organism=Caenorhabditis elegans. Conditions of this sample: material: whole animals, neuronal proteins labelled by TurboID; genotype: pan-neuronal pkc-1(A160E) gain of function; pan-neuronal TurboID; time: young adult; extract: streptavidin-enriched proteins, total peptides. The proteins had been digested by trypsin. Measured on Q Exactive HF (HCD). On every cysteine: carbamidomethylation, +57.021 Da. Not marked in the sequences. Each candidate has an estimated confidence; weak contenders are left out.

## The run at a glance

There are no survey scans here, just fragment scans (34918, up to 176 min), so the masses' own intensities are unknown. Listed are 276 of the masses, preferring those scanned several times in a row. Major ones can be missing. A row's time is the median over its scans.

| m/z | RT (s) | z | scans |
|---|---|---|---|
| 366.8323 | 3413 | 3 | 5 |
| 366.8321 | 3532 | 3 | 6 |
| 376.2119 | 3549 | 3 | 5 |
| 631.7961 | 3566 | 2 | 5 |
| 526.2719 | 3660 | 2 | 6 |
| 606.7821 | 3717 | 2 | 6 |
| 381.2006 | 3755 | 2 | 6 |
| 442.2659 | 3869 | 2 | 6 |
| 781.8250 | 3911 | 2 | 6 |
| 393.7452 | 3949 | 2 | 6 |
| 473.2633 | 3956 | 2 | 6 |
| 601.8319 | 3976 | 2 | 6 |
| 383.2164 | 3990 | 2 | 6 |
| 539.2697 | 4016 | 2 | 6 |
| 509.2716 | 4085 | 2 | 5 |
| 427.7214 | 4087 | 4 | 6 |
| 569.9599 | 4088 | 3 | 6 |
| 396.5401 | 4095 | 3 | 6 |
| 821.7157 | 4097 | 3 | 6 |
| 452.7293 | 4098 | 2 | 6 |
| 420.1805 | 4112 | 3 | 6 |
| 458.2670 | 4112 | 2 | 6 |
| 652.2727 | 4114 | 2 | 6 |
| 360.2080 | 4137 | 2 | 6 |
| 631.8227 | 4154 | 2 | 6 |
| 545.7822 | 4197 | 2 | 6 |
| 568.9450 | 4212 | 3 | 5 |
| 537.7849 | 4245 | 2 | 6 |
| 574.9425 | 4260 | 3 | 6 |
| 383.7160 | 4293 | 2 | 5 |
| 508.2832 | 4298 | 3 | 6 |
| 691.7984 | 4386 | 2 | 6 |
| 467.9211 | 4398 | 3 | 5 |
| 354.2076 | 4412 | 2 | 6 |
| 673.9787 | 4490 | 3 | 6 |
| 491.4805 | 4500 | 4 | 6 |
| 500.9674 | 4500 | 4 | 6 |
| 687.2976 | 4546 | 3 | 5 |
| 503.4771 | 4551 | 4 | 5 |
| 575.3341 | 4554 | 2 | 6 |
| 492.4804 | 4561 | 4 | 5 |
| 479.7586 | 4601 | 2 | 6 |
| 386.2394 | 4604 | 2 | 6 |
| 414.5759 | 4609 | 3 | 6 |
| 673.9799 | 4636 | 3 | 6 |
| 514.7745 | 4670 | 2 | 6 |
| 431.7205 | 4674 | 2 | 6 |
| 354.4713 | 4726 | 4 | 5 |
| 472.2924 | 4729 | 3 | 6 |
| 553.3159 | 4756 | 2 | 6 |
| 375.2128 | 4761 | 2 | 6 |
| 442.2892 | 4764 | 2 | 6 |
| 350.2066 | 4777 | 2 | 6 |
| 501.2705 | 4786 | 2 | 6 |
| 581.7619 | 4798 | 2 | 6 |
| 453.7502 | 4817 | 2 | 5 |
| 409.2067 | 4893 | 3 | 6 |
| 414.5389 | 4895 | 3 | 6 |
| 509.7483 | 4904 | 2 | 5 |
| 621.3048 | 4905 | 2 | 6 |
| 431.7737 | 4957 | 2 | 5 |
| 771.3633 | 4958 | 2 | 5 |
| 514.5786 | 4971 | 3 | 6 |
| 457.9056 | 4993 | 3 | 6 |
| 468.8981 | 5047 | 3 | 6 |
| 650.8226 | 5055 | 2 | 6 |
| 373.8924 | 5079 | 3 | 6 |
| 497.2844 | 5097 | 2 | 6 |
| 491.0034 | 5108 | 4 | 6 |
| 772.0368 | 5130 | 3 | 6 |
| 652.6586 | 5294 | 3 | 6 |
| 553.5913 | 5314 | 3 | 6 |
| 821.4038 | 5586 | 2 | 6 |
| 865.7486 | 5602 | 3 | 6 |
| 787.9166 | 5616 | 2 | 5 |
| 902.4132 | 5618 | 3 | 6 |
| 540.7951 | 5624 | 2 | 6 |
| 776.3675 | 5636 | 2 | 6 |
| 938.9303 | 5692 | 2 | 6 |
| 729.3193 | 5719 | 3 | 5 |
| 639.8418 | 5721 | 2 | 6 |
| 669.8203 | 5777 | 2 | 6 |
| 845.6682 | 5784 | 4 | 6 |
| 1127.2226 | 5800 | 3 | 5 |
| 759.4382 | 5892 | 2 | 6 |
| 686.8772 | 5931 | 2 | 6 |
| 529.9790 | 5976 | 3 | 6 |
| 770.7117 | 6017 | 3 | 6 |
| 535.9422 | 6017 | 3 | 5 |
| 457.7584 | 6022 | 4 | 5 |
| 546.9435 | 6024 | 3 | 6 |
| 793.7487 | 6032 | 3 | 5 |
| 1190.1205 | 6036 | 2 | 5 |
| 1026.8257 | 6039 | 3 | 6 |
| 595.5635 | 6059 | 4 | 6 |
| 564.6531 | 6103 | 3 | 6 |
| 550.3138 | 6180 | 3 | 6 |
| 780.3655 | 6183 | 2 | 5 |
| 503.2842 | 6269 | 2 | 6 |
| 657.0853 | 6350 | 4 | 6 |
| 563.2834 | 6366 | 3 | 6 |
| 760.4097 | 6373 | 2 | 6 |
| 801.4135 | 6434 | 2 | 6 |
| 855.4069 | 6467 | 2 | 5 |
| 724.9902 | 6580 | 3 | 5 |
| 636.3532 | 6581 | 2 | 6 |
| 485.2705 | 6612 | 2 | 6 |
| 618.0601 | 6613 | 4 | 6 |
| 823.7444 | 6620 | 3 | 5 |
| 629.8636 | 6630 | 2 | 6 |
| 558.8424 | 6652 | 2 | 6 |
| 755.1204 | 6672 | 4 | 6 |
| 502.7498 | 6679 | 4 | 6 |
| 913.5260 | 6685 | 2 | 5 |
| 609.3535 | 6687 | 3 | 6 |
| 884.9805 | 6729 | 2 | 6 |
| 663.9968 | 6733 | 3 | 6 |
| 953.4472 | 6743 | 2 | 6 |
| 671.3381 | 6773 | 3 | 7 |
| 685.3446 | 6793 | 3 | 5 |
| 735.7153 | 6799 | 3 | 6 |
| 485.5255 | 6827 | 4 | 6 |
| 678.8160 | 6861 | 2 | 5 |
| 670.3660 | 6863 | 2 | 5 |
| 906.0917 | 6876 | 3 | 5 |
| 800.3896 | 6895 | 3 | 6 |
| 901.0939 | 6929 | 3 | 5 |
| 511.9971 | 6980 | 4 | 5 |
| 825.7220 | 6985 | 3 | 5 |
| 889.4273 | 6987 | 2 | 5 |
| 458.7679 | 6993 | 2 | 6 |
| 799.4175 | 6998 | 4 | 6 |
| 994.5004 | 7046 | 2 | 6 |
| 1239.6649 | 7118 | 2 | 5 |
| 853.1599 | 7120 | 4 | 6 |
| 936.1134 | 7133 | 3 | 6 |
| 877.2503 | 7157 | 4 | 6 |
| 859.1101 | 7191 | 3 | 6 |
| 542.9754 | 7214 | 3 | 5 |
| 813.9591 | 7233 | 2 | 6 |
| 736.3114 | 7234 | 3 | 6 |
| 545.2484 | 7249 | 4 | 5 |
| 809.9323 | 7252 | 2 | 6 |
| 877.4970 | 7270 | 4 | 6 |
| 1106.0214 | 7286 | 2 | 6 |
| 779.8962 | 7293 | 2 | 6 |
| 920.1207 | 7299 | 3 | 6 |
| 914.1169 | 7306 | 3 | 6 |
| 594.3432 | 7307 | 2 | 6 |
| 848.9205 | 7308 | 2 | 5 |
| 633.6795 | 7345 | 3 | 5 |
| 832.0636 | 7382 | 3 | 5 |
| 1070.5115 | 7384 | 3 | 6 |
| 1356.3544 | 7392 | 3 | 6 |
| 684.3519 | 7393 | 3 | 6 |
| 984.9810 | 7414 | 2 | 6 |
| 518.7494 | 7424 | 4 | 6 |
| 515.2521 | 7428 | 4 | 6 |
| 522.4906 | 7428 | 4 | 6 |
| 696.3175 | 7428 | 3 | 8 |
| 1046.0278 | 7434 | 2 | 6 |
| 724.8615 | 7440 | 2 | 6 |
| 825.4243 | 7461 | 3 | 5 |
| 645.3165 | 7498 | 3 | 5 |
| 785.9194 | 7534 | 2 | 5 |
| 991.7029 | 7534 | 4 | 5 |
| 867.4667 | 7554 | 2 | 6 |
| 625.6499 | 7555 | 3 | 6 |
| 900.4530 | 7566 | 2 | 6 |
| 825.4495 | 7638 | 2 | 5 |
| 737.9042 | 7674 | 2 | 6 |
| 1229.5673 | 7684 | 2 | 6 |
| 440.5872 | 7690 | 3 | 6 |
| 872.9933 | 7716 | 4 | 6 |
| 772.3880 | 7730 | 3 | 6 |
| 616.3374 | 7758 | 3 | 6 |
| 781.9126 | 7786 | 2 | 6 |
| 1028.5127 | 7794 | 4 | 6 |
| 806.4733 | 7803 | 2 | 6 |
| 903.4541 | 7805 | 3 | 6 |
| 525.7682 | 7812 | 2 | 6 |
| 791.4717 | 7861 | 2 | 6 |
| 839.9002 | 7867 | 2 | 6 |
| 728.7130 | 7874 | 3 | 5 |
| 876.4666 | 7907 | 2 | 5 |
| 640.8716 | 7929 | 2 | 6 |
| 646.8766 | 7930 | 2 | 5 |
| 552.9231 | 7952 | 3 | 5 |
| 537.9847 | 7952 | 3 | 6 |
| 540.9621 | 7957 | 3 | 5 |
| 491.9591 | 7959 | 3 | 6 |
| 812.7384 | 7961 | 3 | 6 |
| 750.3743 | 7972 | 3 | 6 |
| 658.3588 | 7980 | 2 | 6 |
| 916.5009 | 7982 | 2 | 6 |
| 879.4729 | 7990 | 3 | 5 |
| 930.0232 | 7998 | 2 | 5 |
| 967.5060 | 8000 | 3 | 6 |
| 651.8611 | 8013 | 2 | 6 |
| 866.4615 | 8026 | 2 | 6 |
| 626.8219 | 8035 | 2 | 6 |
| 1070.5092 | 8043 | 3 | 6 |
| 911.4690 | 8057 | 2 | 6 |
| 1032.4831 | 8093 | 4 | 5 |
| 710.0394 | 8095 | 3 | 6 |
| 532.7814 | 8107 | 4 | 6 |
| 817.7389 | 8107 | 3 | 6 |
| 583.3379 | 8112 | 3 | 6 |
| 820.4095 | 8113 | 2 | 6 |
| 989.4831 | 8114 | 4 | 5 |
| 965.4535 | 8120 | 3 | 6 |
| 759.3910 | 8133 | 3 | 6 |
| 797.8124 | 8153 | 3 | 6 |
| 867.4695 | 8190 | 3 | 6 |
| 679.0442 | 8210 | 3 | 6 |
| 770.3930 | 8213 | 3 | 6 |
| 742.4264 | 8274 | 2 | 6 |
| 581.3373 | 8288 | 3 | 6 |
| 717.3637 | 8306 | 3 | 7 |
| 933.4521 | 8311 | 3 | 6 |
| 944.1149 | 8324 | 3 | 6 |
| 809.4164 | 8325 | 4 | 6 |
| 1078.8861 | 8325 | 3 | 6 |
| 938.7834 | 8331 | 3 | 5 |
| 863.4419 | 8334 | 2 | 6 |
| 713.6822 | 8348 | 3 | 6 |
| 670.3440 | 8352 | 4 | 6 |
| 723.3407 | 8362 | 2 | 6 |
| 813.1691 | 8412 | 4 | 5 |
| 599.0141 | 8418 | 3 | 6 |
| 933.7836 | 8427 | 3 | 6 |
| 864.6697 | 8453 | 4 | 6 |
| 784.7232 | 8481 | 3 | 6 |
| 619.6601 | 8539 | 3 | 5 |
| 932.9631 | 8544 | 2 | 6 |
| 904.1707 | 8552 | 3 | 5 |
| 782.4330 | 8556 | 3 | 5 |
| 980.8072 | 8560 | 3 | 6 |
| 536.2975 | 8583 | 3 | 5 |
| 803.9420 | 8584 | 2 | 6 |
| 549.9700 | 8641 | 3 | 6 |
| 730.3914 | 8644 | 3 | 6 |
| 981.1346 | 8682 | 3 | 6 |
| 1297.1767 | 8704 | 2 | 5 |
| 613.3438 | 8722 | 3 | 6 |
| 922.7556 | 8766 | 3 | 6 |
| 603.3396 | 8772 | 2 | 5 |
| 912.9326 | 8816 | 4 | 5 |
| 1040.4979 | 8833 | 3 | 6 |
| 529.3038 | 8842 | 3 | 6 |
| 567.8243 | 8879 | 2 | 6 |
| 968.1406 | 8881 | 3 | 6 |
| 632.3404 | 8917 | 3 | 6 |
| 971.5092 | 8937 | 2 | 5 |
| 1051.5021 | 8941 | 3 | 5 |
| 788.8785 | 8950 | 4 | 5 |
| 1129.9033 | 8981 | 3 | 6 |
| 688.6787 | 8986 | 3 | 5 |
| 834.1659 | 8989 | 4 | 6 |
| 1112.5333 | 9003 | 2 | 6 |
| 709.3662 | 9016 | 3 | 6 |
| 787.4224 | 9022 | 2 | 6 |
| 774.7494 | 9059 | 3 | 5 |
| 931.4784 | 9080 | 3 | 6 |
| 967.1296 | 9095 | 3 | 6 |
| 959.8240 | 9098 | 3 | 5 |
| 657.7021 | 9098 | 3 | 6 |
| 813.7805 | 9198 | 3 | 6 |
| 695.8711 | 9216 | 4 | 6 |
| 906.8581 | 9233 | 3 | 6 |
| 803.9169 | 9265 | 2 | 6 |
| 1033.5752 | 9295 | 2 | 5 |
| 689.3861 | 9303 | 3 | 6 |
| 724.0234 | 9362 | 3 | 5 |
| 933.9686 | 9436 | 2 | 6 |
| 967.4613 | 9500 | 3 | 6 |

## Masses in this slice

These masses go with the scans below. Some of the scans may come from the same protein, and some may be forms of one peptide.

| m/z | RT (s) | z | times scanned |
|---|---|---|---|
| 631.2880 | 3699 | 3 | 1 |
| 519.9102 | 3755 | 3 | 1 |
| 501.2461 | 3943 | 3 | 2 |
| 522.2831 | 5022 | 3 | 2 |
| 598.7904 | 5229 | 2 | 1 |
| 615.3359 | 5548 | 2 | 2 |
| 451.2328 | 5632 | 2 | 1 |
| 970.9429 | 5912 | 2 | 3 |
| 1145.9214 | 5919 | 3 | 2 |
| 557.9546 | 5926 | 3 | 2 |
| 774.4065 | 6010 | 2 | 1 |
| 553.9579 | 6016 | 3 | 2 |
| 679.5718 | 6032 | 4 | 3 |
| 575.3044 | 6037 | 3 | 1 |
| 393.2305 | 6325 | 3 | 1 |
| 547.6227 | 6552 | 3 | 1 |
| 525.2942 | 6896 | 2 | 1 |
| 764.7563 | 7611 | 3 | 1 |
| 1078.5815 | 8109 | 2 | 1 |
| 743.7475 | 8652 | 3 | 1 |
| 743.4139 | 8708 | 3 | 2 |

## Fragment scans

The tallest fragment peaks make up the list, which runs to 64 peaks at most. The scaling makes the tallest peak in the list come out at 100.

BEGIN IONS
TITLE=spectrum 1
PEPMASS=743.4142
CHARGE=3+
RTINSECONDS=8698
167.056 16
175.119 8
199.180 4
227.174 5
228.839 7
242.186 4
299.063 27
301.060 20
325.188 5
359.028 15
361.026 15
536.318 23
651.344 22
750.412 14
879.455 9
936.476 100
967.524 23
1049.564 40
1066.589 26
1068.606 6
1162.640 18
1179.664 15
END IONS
Putative peptide: KLPAGVEASNVLIGEVDFLTR, secure, 99%
Source protein: Anion exchange protein (abts-1, B3WFV9)
Fragment annotation:
175.119	y1
199.180	int LI-CO
227.174	int LI
242.186	b2
325.188	int PAGV
536.318	y4
651.344	y5
750.412	y6
879.455	y7
936.476	y8
967.524	b10
1049.564	y9
1066.589	b11
1162.640	y10
1179.664	b12

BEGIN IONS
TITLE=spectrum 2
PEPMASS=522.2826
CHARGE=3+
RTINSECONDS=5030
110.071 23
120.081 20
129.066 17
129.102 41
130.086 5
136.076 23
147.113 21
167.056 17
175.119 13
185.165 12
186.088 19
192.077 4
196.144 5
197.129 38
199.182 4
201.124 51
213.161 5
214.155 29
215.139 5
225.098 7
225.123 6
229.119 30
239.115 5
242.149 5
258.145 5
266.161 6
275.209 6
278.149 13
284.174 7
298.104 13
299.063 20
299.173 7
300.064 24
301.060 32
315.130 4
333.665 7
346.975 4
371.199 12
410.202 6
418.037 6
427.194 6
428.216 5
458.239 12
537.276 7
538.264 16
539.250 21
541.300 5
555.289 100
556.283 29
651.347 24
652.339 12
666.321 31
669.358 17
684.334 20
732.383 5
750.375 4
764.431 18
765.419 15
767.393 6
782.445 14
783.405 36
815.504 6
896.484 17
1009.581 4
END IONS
Putative peptide: QIGQELLVEPSSHK, secure, 99%
Source protein: Anion exchange protein (abts-1, B3WFV9)
Fragment annotation:
110.071	Imm-H
129.102	y1-H2O
130.086	y1-NH3
147.113	y1
185.165	int LV-CO
186.088	int GQ
201.124	int VE-CO
213.161	int LV
214.155	a2
225.098	int SH
225.123	b2-NH3
229.119	int VE
242.149	b2
266.161	y2-H2O
278.149	y5^2
284.174	y2
299.173	b3
315.130	int GQE
333.665	y6-H2O^2
410.202	b4-NH3
428.216	int IGQE
458.239	y4
537.276	y5-H2O
538.264	b5-H2O
539.250	b5-NH3
555.289	y5
556.283	b5
651.347	b6-H2O
652.339	b6-NH3
666.321	y6-H2O
669.358	b6
684.334	y6
764.431	b7-H2O
765.419	b7-NH3
782.445	b7
783.405	y7
896.484	y8
1009.581	y9

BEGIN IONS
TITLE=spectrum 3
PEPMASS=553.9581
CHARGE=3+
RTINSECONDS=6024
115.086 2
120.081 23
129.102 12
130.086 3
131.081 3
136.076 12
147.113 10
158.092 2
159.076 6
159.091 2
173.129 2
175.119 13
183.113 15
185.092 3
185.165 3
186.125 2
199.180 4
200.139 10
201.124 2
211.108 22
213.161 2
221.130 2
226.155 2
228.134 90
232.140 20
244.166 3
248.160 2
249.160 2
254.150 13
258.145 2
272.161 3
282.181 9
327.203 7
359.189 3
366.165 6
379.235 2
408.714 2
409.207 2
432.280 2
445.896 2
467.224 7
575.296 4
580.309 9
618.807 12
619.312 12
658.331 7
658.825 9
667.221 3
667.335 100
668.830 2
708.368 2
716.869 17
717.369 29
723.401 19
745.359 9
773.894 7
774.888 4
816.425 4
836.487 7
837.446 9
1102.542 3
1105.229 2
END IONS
Putative peptide: LNVPSTFRPTWEGR, secure, 99%
Source protein: Anion exchange protein (abts-1, B3WFV9)
Fragment annotation:
120.081	Imm-F
158.092	y1-NH3
159.091	Imm-W
175.119	y1
185.092	int PS
200.139	a2
211.108	b2-NH3
228.134	b2
232.140	y2
327.203	b3
575.296	y9^2
618.807	y10^2
619.312	y10^2+i
658.331	y11-H2O^2
658.825	y11-NH3^2
667.335	y11^2
716.869	y12^2
717.369	y12^2+i
745.359	y6
773.894	y13^2

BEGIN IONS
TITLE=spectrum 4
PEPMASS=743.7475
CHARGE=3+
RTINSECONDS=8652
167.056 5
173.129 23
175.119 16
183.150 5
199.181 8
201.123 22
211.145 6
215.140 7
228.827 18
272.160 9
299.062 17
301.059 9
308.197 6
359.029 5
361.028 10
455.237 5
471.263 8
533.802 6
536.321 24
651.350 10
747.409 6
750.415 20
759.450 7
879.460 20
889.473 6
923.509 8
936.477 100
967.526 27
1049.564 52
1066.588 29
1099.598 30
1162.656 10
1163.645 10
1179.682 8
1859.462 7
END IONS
Putative peptide: KLPAGVEASNVLIGEVDFLTR at M+1, probable, 90%
Source protein: Anion exchange protein (abts-1, B3WFV9)
Fragment annotation:
175.119	y1
183.150	int LP-CO
211.145	int LP
215.140	int LT
533.802	b11^2
536.321	y4
651.350	y5
750.415	y6
879.460	y7
936.477	y8
967.526	b10
1049.564	y9
1066.588	b11
1162.656	y10
1179.682	b12

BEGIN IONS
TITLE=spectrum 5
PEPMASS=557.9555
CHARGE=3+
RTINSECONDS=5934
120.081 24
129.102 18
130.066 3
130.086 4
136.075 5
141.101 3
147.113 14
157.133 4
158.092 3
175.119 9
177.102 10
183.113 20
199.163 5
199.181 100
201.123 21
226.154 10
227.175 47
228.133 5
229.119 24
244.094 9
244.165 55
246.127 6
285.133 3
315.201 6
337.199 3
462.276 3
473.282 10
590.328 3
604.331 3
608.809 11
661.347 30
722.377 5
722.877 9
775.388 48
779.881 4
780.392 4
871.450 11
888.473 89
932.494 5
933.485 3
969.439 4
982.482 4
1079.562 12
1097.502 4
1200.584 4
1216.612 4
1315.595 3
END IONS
Putative peptide: LDAGVHFNEVQFAPK, secure, 99%
Source protein: Eukaryotic translation initiation factor 3 subunit B (eif-3.B, Q9XWI6)
Fragment annotation:
120.081	Imm-F
129.102	y1-H2O
130.086	y1-NH3
147.113	y1
201.123	a2
226.154	y2-H2O
228.133	int AGV
229.119	b2
244.094	int DAG
244.165	y2
315.201	y3
462.276	y4
590.328	y5
608.809	y10^2
722.377	y13^2
779.881	y14^2
932.494	y8
1079.562	y9
1216.612	y10

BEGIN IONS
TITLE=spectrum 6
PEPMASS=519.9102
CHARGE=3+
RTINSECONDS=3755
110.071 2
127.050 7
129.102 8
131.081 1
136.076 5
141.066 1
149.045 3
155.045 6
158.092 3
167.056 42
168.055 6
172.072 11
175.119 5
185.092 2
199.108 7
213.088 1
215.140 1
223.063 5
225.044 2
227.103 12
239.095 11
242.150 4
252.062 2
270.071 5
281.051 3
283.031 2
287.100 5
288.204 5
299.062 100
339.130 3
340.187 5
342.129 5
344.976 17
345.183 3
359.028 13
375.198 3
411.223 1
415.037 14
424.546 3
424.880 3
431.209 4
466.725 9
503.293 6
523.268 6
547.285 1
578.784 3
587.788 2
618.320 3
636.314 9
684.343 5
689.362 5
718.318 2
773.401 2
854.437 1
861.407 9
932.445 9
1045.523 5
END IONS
Putative peptide: GNDPELAGDADKAER, secure, 99%
Source protein: Eukaryotic translation initiation factor 3 subunit B (eif-3.B, Q9XWI6)
Fragment annotation:
155.045	b2-NH3
158.092	y1-NH3
172.072	b2
175.119	y1
242.150	int LAG
270.071	b3-NH3
287.100	b3
340.187	int PEL
342.129	int DPE
345.183	y6^2
375.198	y3
411.223	int PELA
424.546	y12^3
424.880	y12^3+i
431.209	y8^2
466.725	y9^2
503.293	y4
523.268	y10^2
578.784	y11-H2O^2
587.788	y11^2
618.320	y5
636.314	y12^2
689.362	y6
861.407	y8
932.445	y9
1045.523	y10

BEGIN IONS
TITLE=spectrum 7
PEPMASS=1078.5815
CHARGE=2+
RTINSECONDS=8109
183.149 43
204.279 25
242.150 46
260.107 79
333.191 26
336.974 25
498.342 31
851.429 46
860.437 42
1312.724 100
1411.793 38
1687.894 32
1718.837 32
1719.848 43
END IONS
Putative peptide: VCPIFQVSNVEGTNLPLLR, uncertain, 60%; or something unlisted, uncertain, 40%
Source protein: GTP-binding protein cgp-1 (cgp-1, Q18905), if the peptide is right
Fragment annotation:
260.107	b2
498.342	y4
1312.724	y12
1411.793	y13

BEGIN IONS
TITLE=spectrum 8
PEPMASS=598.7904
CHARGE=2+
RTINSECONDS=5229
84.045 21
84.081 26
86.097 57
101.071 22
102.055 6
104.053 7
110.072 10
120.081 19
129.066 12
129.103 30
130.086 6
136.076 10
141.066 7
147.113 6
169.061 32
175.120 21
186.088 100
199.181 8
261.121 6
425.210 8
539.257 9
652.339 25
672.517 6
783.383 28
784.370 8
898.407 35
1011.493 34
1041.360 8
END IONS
Putative peptide: GQLDMINYSR, secure, 99%
Source protein: Anion exchange protein (abts-1, B3WFV9)
Fragment annotation:
84.045	Imm-Q-NH3
86.097	Imm-L/I
101.071	Imm-Q
104.053	Imm-M
136.076	Imm-Y
169.061	b2-NH3
175.120	y1
186.088	b2
425.210	y3
539.257	y4
652.339	y5
783.383	y6
898.407	y7
1011.493	y8

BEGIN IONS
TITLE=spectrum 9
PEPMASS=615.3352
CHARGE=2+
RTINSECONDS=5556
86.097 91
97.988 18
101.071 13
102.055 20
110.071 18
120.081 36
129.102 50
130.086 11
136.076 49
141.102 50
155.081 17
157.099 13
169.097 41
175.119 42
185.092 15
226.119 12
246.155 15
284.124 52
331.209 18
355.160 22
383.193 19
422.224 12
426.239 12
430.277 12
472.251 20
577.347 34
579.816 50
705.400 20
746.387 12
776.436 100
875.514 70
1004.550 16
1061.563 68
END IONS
Putative peptide: APGEVAQFVGVR, secure, 99%
Source protein: Anion exchange protein (abts-1, B3WFV9)
Fragment annotation:
101.071	Imm-Q
102.055	Imm-E
120.081	Imm-F
129.102	int VG-CO
141.102	a2
155.081	int PG
157.099	int VG
169.097	b2
175.119	y1
226.119	b3
284.124	int PGE
331.209	y3
355.160	b4
383.193	int PGEV
430.277	y4
577.347	y5
579.816	y11^2
705.400	y6
776.436	y7
875.514	y8
1004.550	y9
1061.563	y10

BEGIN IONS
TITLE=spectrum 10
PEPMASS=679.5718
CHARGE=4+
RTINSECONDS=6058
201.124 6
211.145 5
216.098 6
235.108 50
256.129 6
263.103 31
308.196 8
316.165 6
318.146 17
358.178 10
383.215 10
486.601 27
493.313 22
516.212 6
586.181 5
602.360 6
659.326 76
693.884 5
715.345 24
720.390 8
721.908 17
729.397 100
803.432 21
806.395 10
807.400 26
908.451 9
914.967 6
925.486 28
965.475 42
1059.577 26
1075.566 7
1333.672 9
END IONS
Putative peptide: DFVEGGFCSCVPPIGKPSVSPDHAR, uncertain, 60%; or something unlisted, uncertain, 40%
Source protein: Anion exchange protein (abts-1, B3WFV9), if the peptide is right
Fragment annotation:
211.145	int PI
235.108	a2
263.103	b2
308.196	int PPI
383.215	y3
486.601	y14^3
493.313	int PPIGK
720.390	y14-H2O^2
729.397	y14^2
965.475	y9
1075.566	y10-H2O

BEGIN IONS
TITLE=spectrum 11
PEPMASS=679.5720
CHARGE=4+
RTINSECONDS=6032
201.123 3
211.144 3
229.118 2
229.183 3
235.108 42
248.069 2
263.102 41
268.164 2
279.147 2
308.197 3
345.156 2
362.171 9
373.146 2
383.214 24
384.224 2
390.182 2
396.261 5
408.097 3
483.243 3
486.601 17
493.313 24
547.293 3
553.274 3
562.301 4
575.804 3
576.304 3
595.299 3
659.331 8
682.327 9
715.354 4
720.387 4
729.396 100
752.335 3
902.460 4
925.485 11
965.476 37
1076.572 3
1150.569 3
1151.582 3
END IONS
Putative peptide: DFVEGGFCSCVPPIGKPSVSPDHAR, probable, 90%
Source protein: Anion exchange protein (abts-1, B3WFV9)
Fragment annotation:
201.123	int VE-CO
211.144	int PI
229.118	int VE
235.108	a2
248.069	int CS
263.102	b2
268.164	int PIG
308.197	int PPI
362.171	b3
383.214	y3
396.261	int PIGK
483.243	y9^2
486.601	y14^3
493.313	int PPIGK
547.293	y10^2
575.804	y11^2
576.304	y11^2+i
595.299	y5
682.327	y6
720.387	y14-H2O^2
729.396	y14^2
752.335	b7
902.460	y17^2
965.476	y9

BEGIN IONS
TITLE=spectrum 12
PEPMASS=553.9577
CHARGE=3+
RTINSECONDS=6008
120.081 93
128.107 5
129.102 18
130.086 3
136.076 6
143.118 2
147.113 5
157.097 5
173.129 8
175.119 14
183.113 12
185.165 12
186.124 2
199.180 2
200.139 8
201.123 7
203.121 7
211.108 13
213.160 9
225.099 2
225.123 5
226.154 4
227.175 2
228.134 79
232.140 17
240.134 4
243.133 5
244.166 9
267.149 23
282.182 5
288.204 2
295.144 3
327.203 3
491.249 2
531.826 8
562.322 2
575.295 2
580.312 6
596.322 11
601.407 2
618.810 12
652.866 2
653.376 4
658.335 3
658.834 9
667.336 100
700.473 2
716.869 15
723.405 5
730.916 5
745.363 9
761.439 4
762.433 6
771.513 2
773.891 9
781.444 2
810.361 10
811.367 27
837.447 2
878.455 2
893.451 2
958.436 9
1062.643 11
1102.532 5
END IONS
The same precursor as scan 3 and at about the same time. Recurring here: that scan's y1, y2, y6, y9^2, y10^2, y11^2, y12^2 and y13^2.
Putative peptide: LNVPSTFRPTWEGR, secure, 99%
Source protein: Anion exchange protein (abts-1, B3WFV9)
Fragment annotation:
120.081	Imm-F
175.119	y1
200.139	a2
211.108	b2-NH3
228.134	b2
232.140	y2
327.203	b3
575.295	y9^2
618.810	y10^2
658.335	y11-H2O^2
667.336	y11^2
716.869	y12^2
745.363	y6
773.891	y13^2
Probably mixed in: VTGVQNPGHAVSILLR, 3+, precursor 554.32. Ions: b2 201.123, y2 288.204, y5 601.407, y6 700.473, y7 771.513, y10 1062.643

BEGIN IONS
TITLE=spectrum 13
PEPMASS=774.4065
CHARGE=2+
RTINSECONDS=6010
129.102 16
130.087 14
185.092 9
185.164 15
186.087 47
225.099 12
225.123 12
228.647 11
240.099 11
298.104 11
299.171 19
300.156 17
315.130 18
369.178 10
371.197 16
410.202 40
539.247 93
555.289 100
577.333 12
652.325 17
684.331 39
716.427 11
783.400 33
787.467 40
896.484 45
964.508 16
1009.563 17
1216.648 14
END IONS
Relative to scan 2, the neutral mass is about 17.03 Da lighter. Shared peaks include scan 2's y5, y6, y7, y8 and y9. Moved by the same mass: scan 2's b2 to 225.123, b5 to 539.247, b6 to 652.325.
Putative peptide: [Gln->pyro-Glu]-QIGQELLVEPSSHK, secure, 99%
Source protein: Anion exchange protein (abts-1, B3WFV9)
Fragment annotation:
129.102	y1-H2O
130.087	y1-NH3
185.092	int PS
186.087	int GQ
225.099	int SH
225.123	b2
299.171	int IGQ
315.130	int GQE
410.202	b4
539.247	b5
555.289	y5
652.325	b6
684.331	y6
783.400	y7
896.484	y8
1009.563	y9

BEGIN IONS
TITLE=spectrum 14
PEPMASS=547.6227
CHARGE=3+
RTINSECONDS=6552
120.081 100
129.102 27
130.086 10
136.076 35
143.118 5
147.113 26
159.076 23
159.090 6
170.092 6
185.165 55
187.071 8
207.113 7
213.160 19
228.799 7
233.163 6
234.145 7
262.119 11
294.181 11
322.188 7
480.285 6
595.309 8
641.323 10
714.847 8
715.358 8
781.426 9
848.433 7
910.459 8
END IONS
Putative peptide: VLFNSEDIKDSVFK, probable, 90%
Source protein: Protein pid-3 (pid-3, O76616)
Fragment annotation:
120.081	Imm-F
129.102	y1-H2O
130.086	y1-NH3
147.113	y1
185.165	a2
213.160	b2
262.119	int FN
294.181	y2
480.285	y4
595.309	y5
641.323	y11^2
714.847	y12^2

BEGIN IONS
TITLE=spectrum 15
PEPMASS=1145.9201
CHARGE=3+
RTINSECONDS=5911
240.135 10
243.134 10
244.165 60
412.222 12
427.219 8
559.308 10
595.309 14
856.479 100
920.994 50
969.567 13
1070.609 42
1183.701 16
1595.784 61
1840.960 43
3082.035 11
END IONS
Putative peptide: IEEKPEGPVTSQTAGAPSGSSNQLTLPTVESVPK, uncertain, 60%; or something unlisted, uncertain, 40%
Source protein: Anion exchange protein (abts-1, B3WFV9), if the peptide is right
Fragment annotation:
243.134	b2
244.165	y2
427.219	int PTVE
559.308	y5
856.479	y8
920.994	y18^2
969.567	y9
1070.609	y10
1183.701	y11
1595.784	b16
1840.960	y18

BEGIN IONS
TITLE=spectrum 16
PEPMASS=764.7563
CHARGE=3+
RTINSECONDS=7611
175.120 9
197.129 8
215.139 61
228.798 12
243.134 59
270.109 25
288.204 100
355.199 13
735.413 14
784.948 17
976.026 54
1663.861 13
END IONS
Putative peptide: ELVPGDIVLLNTGDRIPSDLR, probable, 90%
Source protein: Calcium-transporting ATPase (pmr-1, G5EDU1)
Fragment annotation:
175.120	y1
197.129	int VP
215.139	a2
243.134	b2
270.109	int PGD
288.204	y2
735.413	y13^2
784.948	y14^2
976.026	y18^2

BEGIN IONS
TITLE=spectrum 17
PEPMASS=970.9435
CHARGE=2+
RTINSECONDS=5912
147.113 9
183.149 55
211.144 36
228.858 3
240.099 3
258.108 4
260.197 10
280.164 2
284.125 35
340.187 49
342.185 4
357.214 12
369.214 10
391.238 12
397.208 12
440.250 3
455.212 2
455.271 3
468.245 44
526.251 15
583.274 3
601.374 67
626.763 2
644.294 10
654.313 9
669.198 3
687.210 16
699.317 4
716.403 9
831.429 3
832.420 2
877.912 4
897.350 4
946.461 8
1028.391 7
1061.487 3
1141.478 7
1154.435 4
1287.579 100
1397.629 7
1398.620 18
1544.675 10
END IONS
Putative peptide: DAPIEQPEDDDDPIMIK, secure, 99%
Source protein: Anion exchange protein (abts-1, B3WFV9)
Fragment annotation:
147.113	y1
183.149	int PI-CO
211.144	int PI
240.099	int EQ-H2O
258.108	int EQ
260.197	y2
284.125	b3
340.187	int PIE
342.185	int PIM
369.214	a4
391.238	y3
397.208	b4
455.271	int PIMI
468.245	int PIEQ
526.251	b5
601.374	y5
644.294	y11^2
654.313	b6
687.210	int PEDDDD
699.317	y12-H2O^2
716.403	y6
831.429	y7
877.912	y15^2
946.461	y8
1061.487	y9
1287.579	y11
1397.629	y12-H2O
1398.620	y12-NH3
1544.675	y13

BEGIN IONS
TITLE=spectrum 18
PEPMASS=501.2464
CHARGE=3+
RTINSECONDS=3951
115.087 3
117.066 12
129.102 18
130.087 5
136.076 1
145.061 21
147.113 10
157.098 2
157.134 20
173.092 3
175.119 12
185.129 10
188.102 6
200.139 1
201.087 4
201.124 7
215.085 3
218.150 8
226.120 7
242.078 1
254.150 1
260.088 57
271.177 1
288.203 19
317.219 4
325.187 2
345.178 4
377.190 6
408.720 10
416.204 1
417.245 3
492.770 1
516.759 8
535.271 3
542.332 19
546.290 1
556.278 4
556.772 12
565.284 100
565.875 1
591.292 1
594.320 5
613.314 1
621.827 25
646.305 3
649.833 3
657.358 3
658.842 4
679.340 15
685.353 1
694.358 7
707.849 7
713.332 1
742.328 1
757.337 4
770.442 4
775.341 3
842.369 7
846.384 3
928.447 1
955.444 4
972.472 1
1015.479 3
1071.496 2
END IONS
Putative peptide: SGDLPSENREELR, secure, 99%
Source protein: Anion exchange protein (abts-1, B3WFV9)
Fragment annotation:
117.066	a2
145.061	b2
175.119	y1
242.078	b3-H2O
260.088	b3
271.177	y2-NH3
288.203	y2
408.720	y6^2
417.245	y3
516.759	y8^2
546.290	y4
556.278	y9-H2O^2
556.772	y9-NH3^2
565.284	y9^2
613.314	y10-NH3^2
621.827	y10^2
679.340	y11^2
707.849	y12^2
928.447	y7-NH3
1015.479	y8-NH3
Probably mixed in: LAESSDKIDPQVAK, 3+, precursor 500.93. Ions: y1 147.113, b2 185.129, y2 218.150, y3 317.219, y5 542.332, y6 657.358, y7 770.442

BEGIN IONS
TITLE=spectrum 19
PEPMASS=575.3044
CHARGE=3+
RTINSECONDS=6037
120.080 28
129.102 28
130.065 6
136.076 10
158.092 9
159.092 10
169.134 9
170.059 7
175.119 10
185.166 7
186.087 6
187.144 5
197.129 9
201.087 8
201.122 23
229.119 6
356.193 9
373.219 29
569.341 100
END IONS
Putative peptide: NANQLGDLTEVPVPTR, probable, 90%
Source protein: Anion exchange protein (abts-1, B3WFV9)
Fragment annotation:
158.092	a2
169.134	int VP-CO
175.119	y1
186.087	b2
197.129	int VP
201.122	int DL-CO
229.119	int DL
356.193	y3-NH3
373.219	y3
569.341	y5

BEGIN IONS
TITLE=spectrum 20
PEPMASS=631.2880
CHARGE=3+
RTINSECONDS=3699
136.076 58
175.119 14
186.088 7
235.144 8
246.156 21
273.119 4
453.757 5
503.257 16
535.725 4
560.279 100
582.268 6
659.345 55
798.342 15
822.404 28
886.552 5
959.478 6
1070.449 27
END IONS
Putative peptide: none found

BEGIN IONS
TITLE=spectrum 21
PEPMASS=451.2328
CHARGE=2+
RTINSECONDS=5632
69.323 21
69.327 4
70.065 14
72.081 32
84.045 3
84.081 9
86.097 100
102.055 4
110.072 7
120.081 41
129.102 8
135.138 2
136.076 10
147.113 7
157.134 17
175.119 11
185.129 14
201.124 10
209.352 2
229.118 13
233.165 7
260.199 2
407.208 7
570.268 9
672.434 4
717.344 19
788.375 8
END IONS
Putative peptide: LAFYTMR, secure, 99%
Source protein: Eukaryotic translation initiation factor 3 subunit B (eif-3.B, Q9XWI6)
Fragment annotation:
86.097	Imm-L/I
120.081	Imm-F
136.076	Imm-Y
157.134	a2
175.119	y1
185.129	b2
407.208	y3
570.268	y4
717.344	y5
788.375	y6

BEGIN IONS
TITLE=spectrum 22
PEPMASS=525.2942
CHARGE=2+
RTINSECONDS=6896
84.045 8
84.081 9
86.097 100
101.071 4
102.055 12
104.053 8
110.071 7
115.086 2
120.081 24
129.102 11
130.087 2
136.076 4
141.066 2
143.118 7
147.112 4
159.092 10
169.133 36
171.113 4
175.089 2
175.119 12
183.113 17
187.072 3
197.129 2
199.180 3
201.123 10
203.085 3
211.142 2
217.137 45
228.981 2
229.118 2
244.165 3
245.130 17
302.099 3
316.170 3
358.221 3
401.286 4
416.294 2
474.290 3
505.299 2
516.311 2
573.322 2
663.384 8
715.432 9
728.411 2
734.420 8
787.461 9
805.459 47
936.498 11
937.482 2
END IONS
Putative peptide: IMAAFDIIR, secure, 99%
Source protein: Eukaryotic translation initiation factor 3 subunit B (eif-3.B, Q9XWI6)
Fragment annotation:
86.097	Imm-L/I
104.053	Imm-M
120.081	Imm-F
175.089	int MA-CO
175.119	y1
201.123	int DI-CO
203.085	int MA
217.137	a2
229.118	int DI
245.130	b2
316.170	b3
401.286	y3
516.311	y4
663.384	y5
734.420	y6
805.459	y7
936.498	y8

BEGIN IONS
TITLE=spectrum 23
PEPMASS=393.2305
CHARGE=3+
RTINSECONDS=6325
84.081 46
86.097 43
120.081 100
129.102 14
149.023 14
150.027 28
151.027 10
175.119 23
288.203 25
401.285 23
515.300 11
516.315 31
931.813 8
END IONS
Relative to scan 22, the neutral mass is about 128.10 Da heavier. Recurring here: that scan's y1, y3 and y4.
Putative peptide: KIMAAFDIIR, secure, 99%
Source protein: Eukaryotic translation initiation factor 3 subunit B (eif-3.B, Q9XWI6)
Fragment annotation:
84.081	Imm-K-NH3
86.097	Imm-L/I
120.081	Imm-F
175.119	y1
288.203	y2
401.285	y3
515.300	b5
516.315	y4

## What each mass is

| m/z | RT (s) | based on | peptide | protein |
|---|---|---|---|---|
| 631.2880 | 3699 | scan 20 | no label | - |
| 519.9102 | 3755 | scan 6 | GNDPELAGDADKAER | eif-3.B |
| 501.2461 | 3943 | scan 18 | SGDLPSENREELR | abts-1 |
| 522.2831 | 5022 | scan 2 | QIGQELLVEPSSHK | abts-1 |
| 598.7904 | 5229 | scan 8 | GQLDMINYSR | abts-1 |
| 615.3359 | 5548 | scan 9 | APGEVAQFVGVR | abts-1 |
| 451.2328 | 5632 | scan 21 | LAFYTMR | eif-3.B |
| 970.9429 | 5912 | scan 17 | DAPIEQPEDDDDPIMIK | abts-1 |
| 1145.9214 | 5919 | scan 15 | IEEKPEGPVTSQTAGAPSGSSNQLTLPTVESVPK (uncertain) | abts-1, if the peptide is right |
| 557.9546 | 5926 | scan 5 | LDAGVHFNEVQFAPK | eif-3.B |
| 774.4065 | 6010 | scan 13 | [Gln->pyro-Glu]-QIGQELLVEPSSHK | abts-1 |
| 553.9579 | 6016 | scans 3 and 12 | LNVPSTFRPTWEGR | abts-1 |
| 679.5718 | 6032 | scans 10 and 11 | DFVEGGFCSCVPPIGKPSVSPDHAR | abts-1 |
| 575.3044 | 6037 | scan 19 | NANQLGDLTEVPVPTR | abts-1 |
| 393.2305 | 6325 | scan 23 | KIMAAFDIIR | eif-3.B |
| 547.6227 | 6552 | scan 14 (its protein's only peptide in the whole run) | VLFNSEDIKDSVFK | pid-3 (rests on one peptide) |
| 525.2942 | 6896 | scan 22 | IMAAFDIIR | eif-3.B |
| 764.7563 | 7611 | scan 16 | ELVPGDIVLLNTGDRIPSDLR | pmr-1 |
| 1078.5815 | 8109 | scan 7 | VCPIFQVSNVEGTNLPLLR (uncertain) | cgp-1, if the peptide is right |
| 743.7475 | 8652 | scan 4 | KLPAGVEASNVLIGEVDFLTR at M+1 | abts-1 |
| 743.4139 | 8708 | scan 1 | KLPAGVEASNVLIGEVDFLTR | abts-1 |

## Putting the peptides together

- Scans 1, 2, 3, 4, 8, 9, 11, 12, 13, 17, 18 and 19: 9 peptides of Anion exchange protein (abts-1, B3WFV9). These scans cover residues 165-177, 330-350, 360-375, 458-471, 664-698, 804-817, 914-925 and 1163-1179 of its 1215 residues. Scans 10 and 15 may belong here too.
- Scans 5, 6, 21, 22 and 23: 5 peptides of Eukaryotic translation initiation factor 3 subunit B (eif-3.B, Q9XWI6). These scans cover residues 188-202, 418-424, 509-523 and 659-668 of its 725 residues.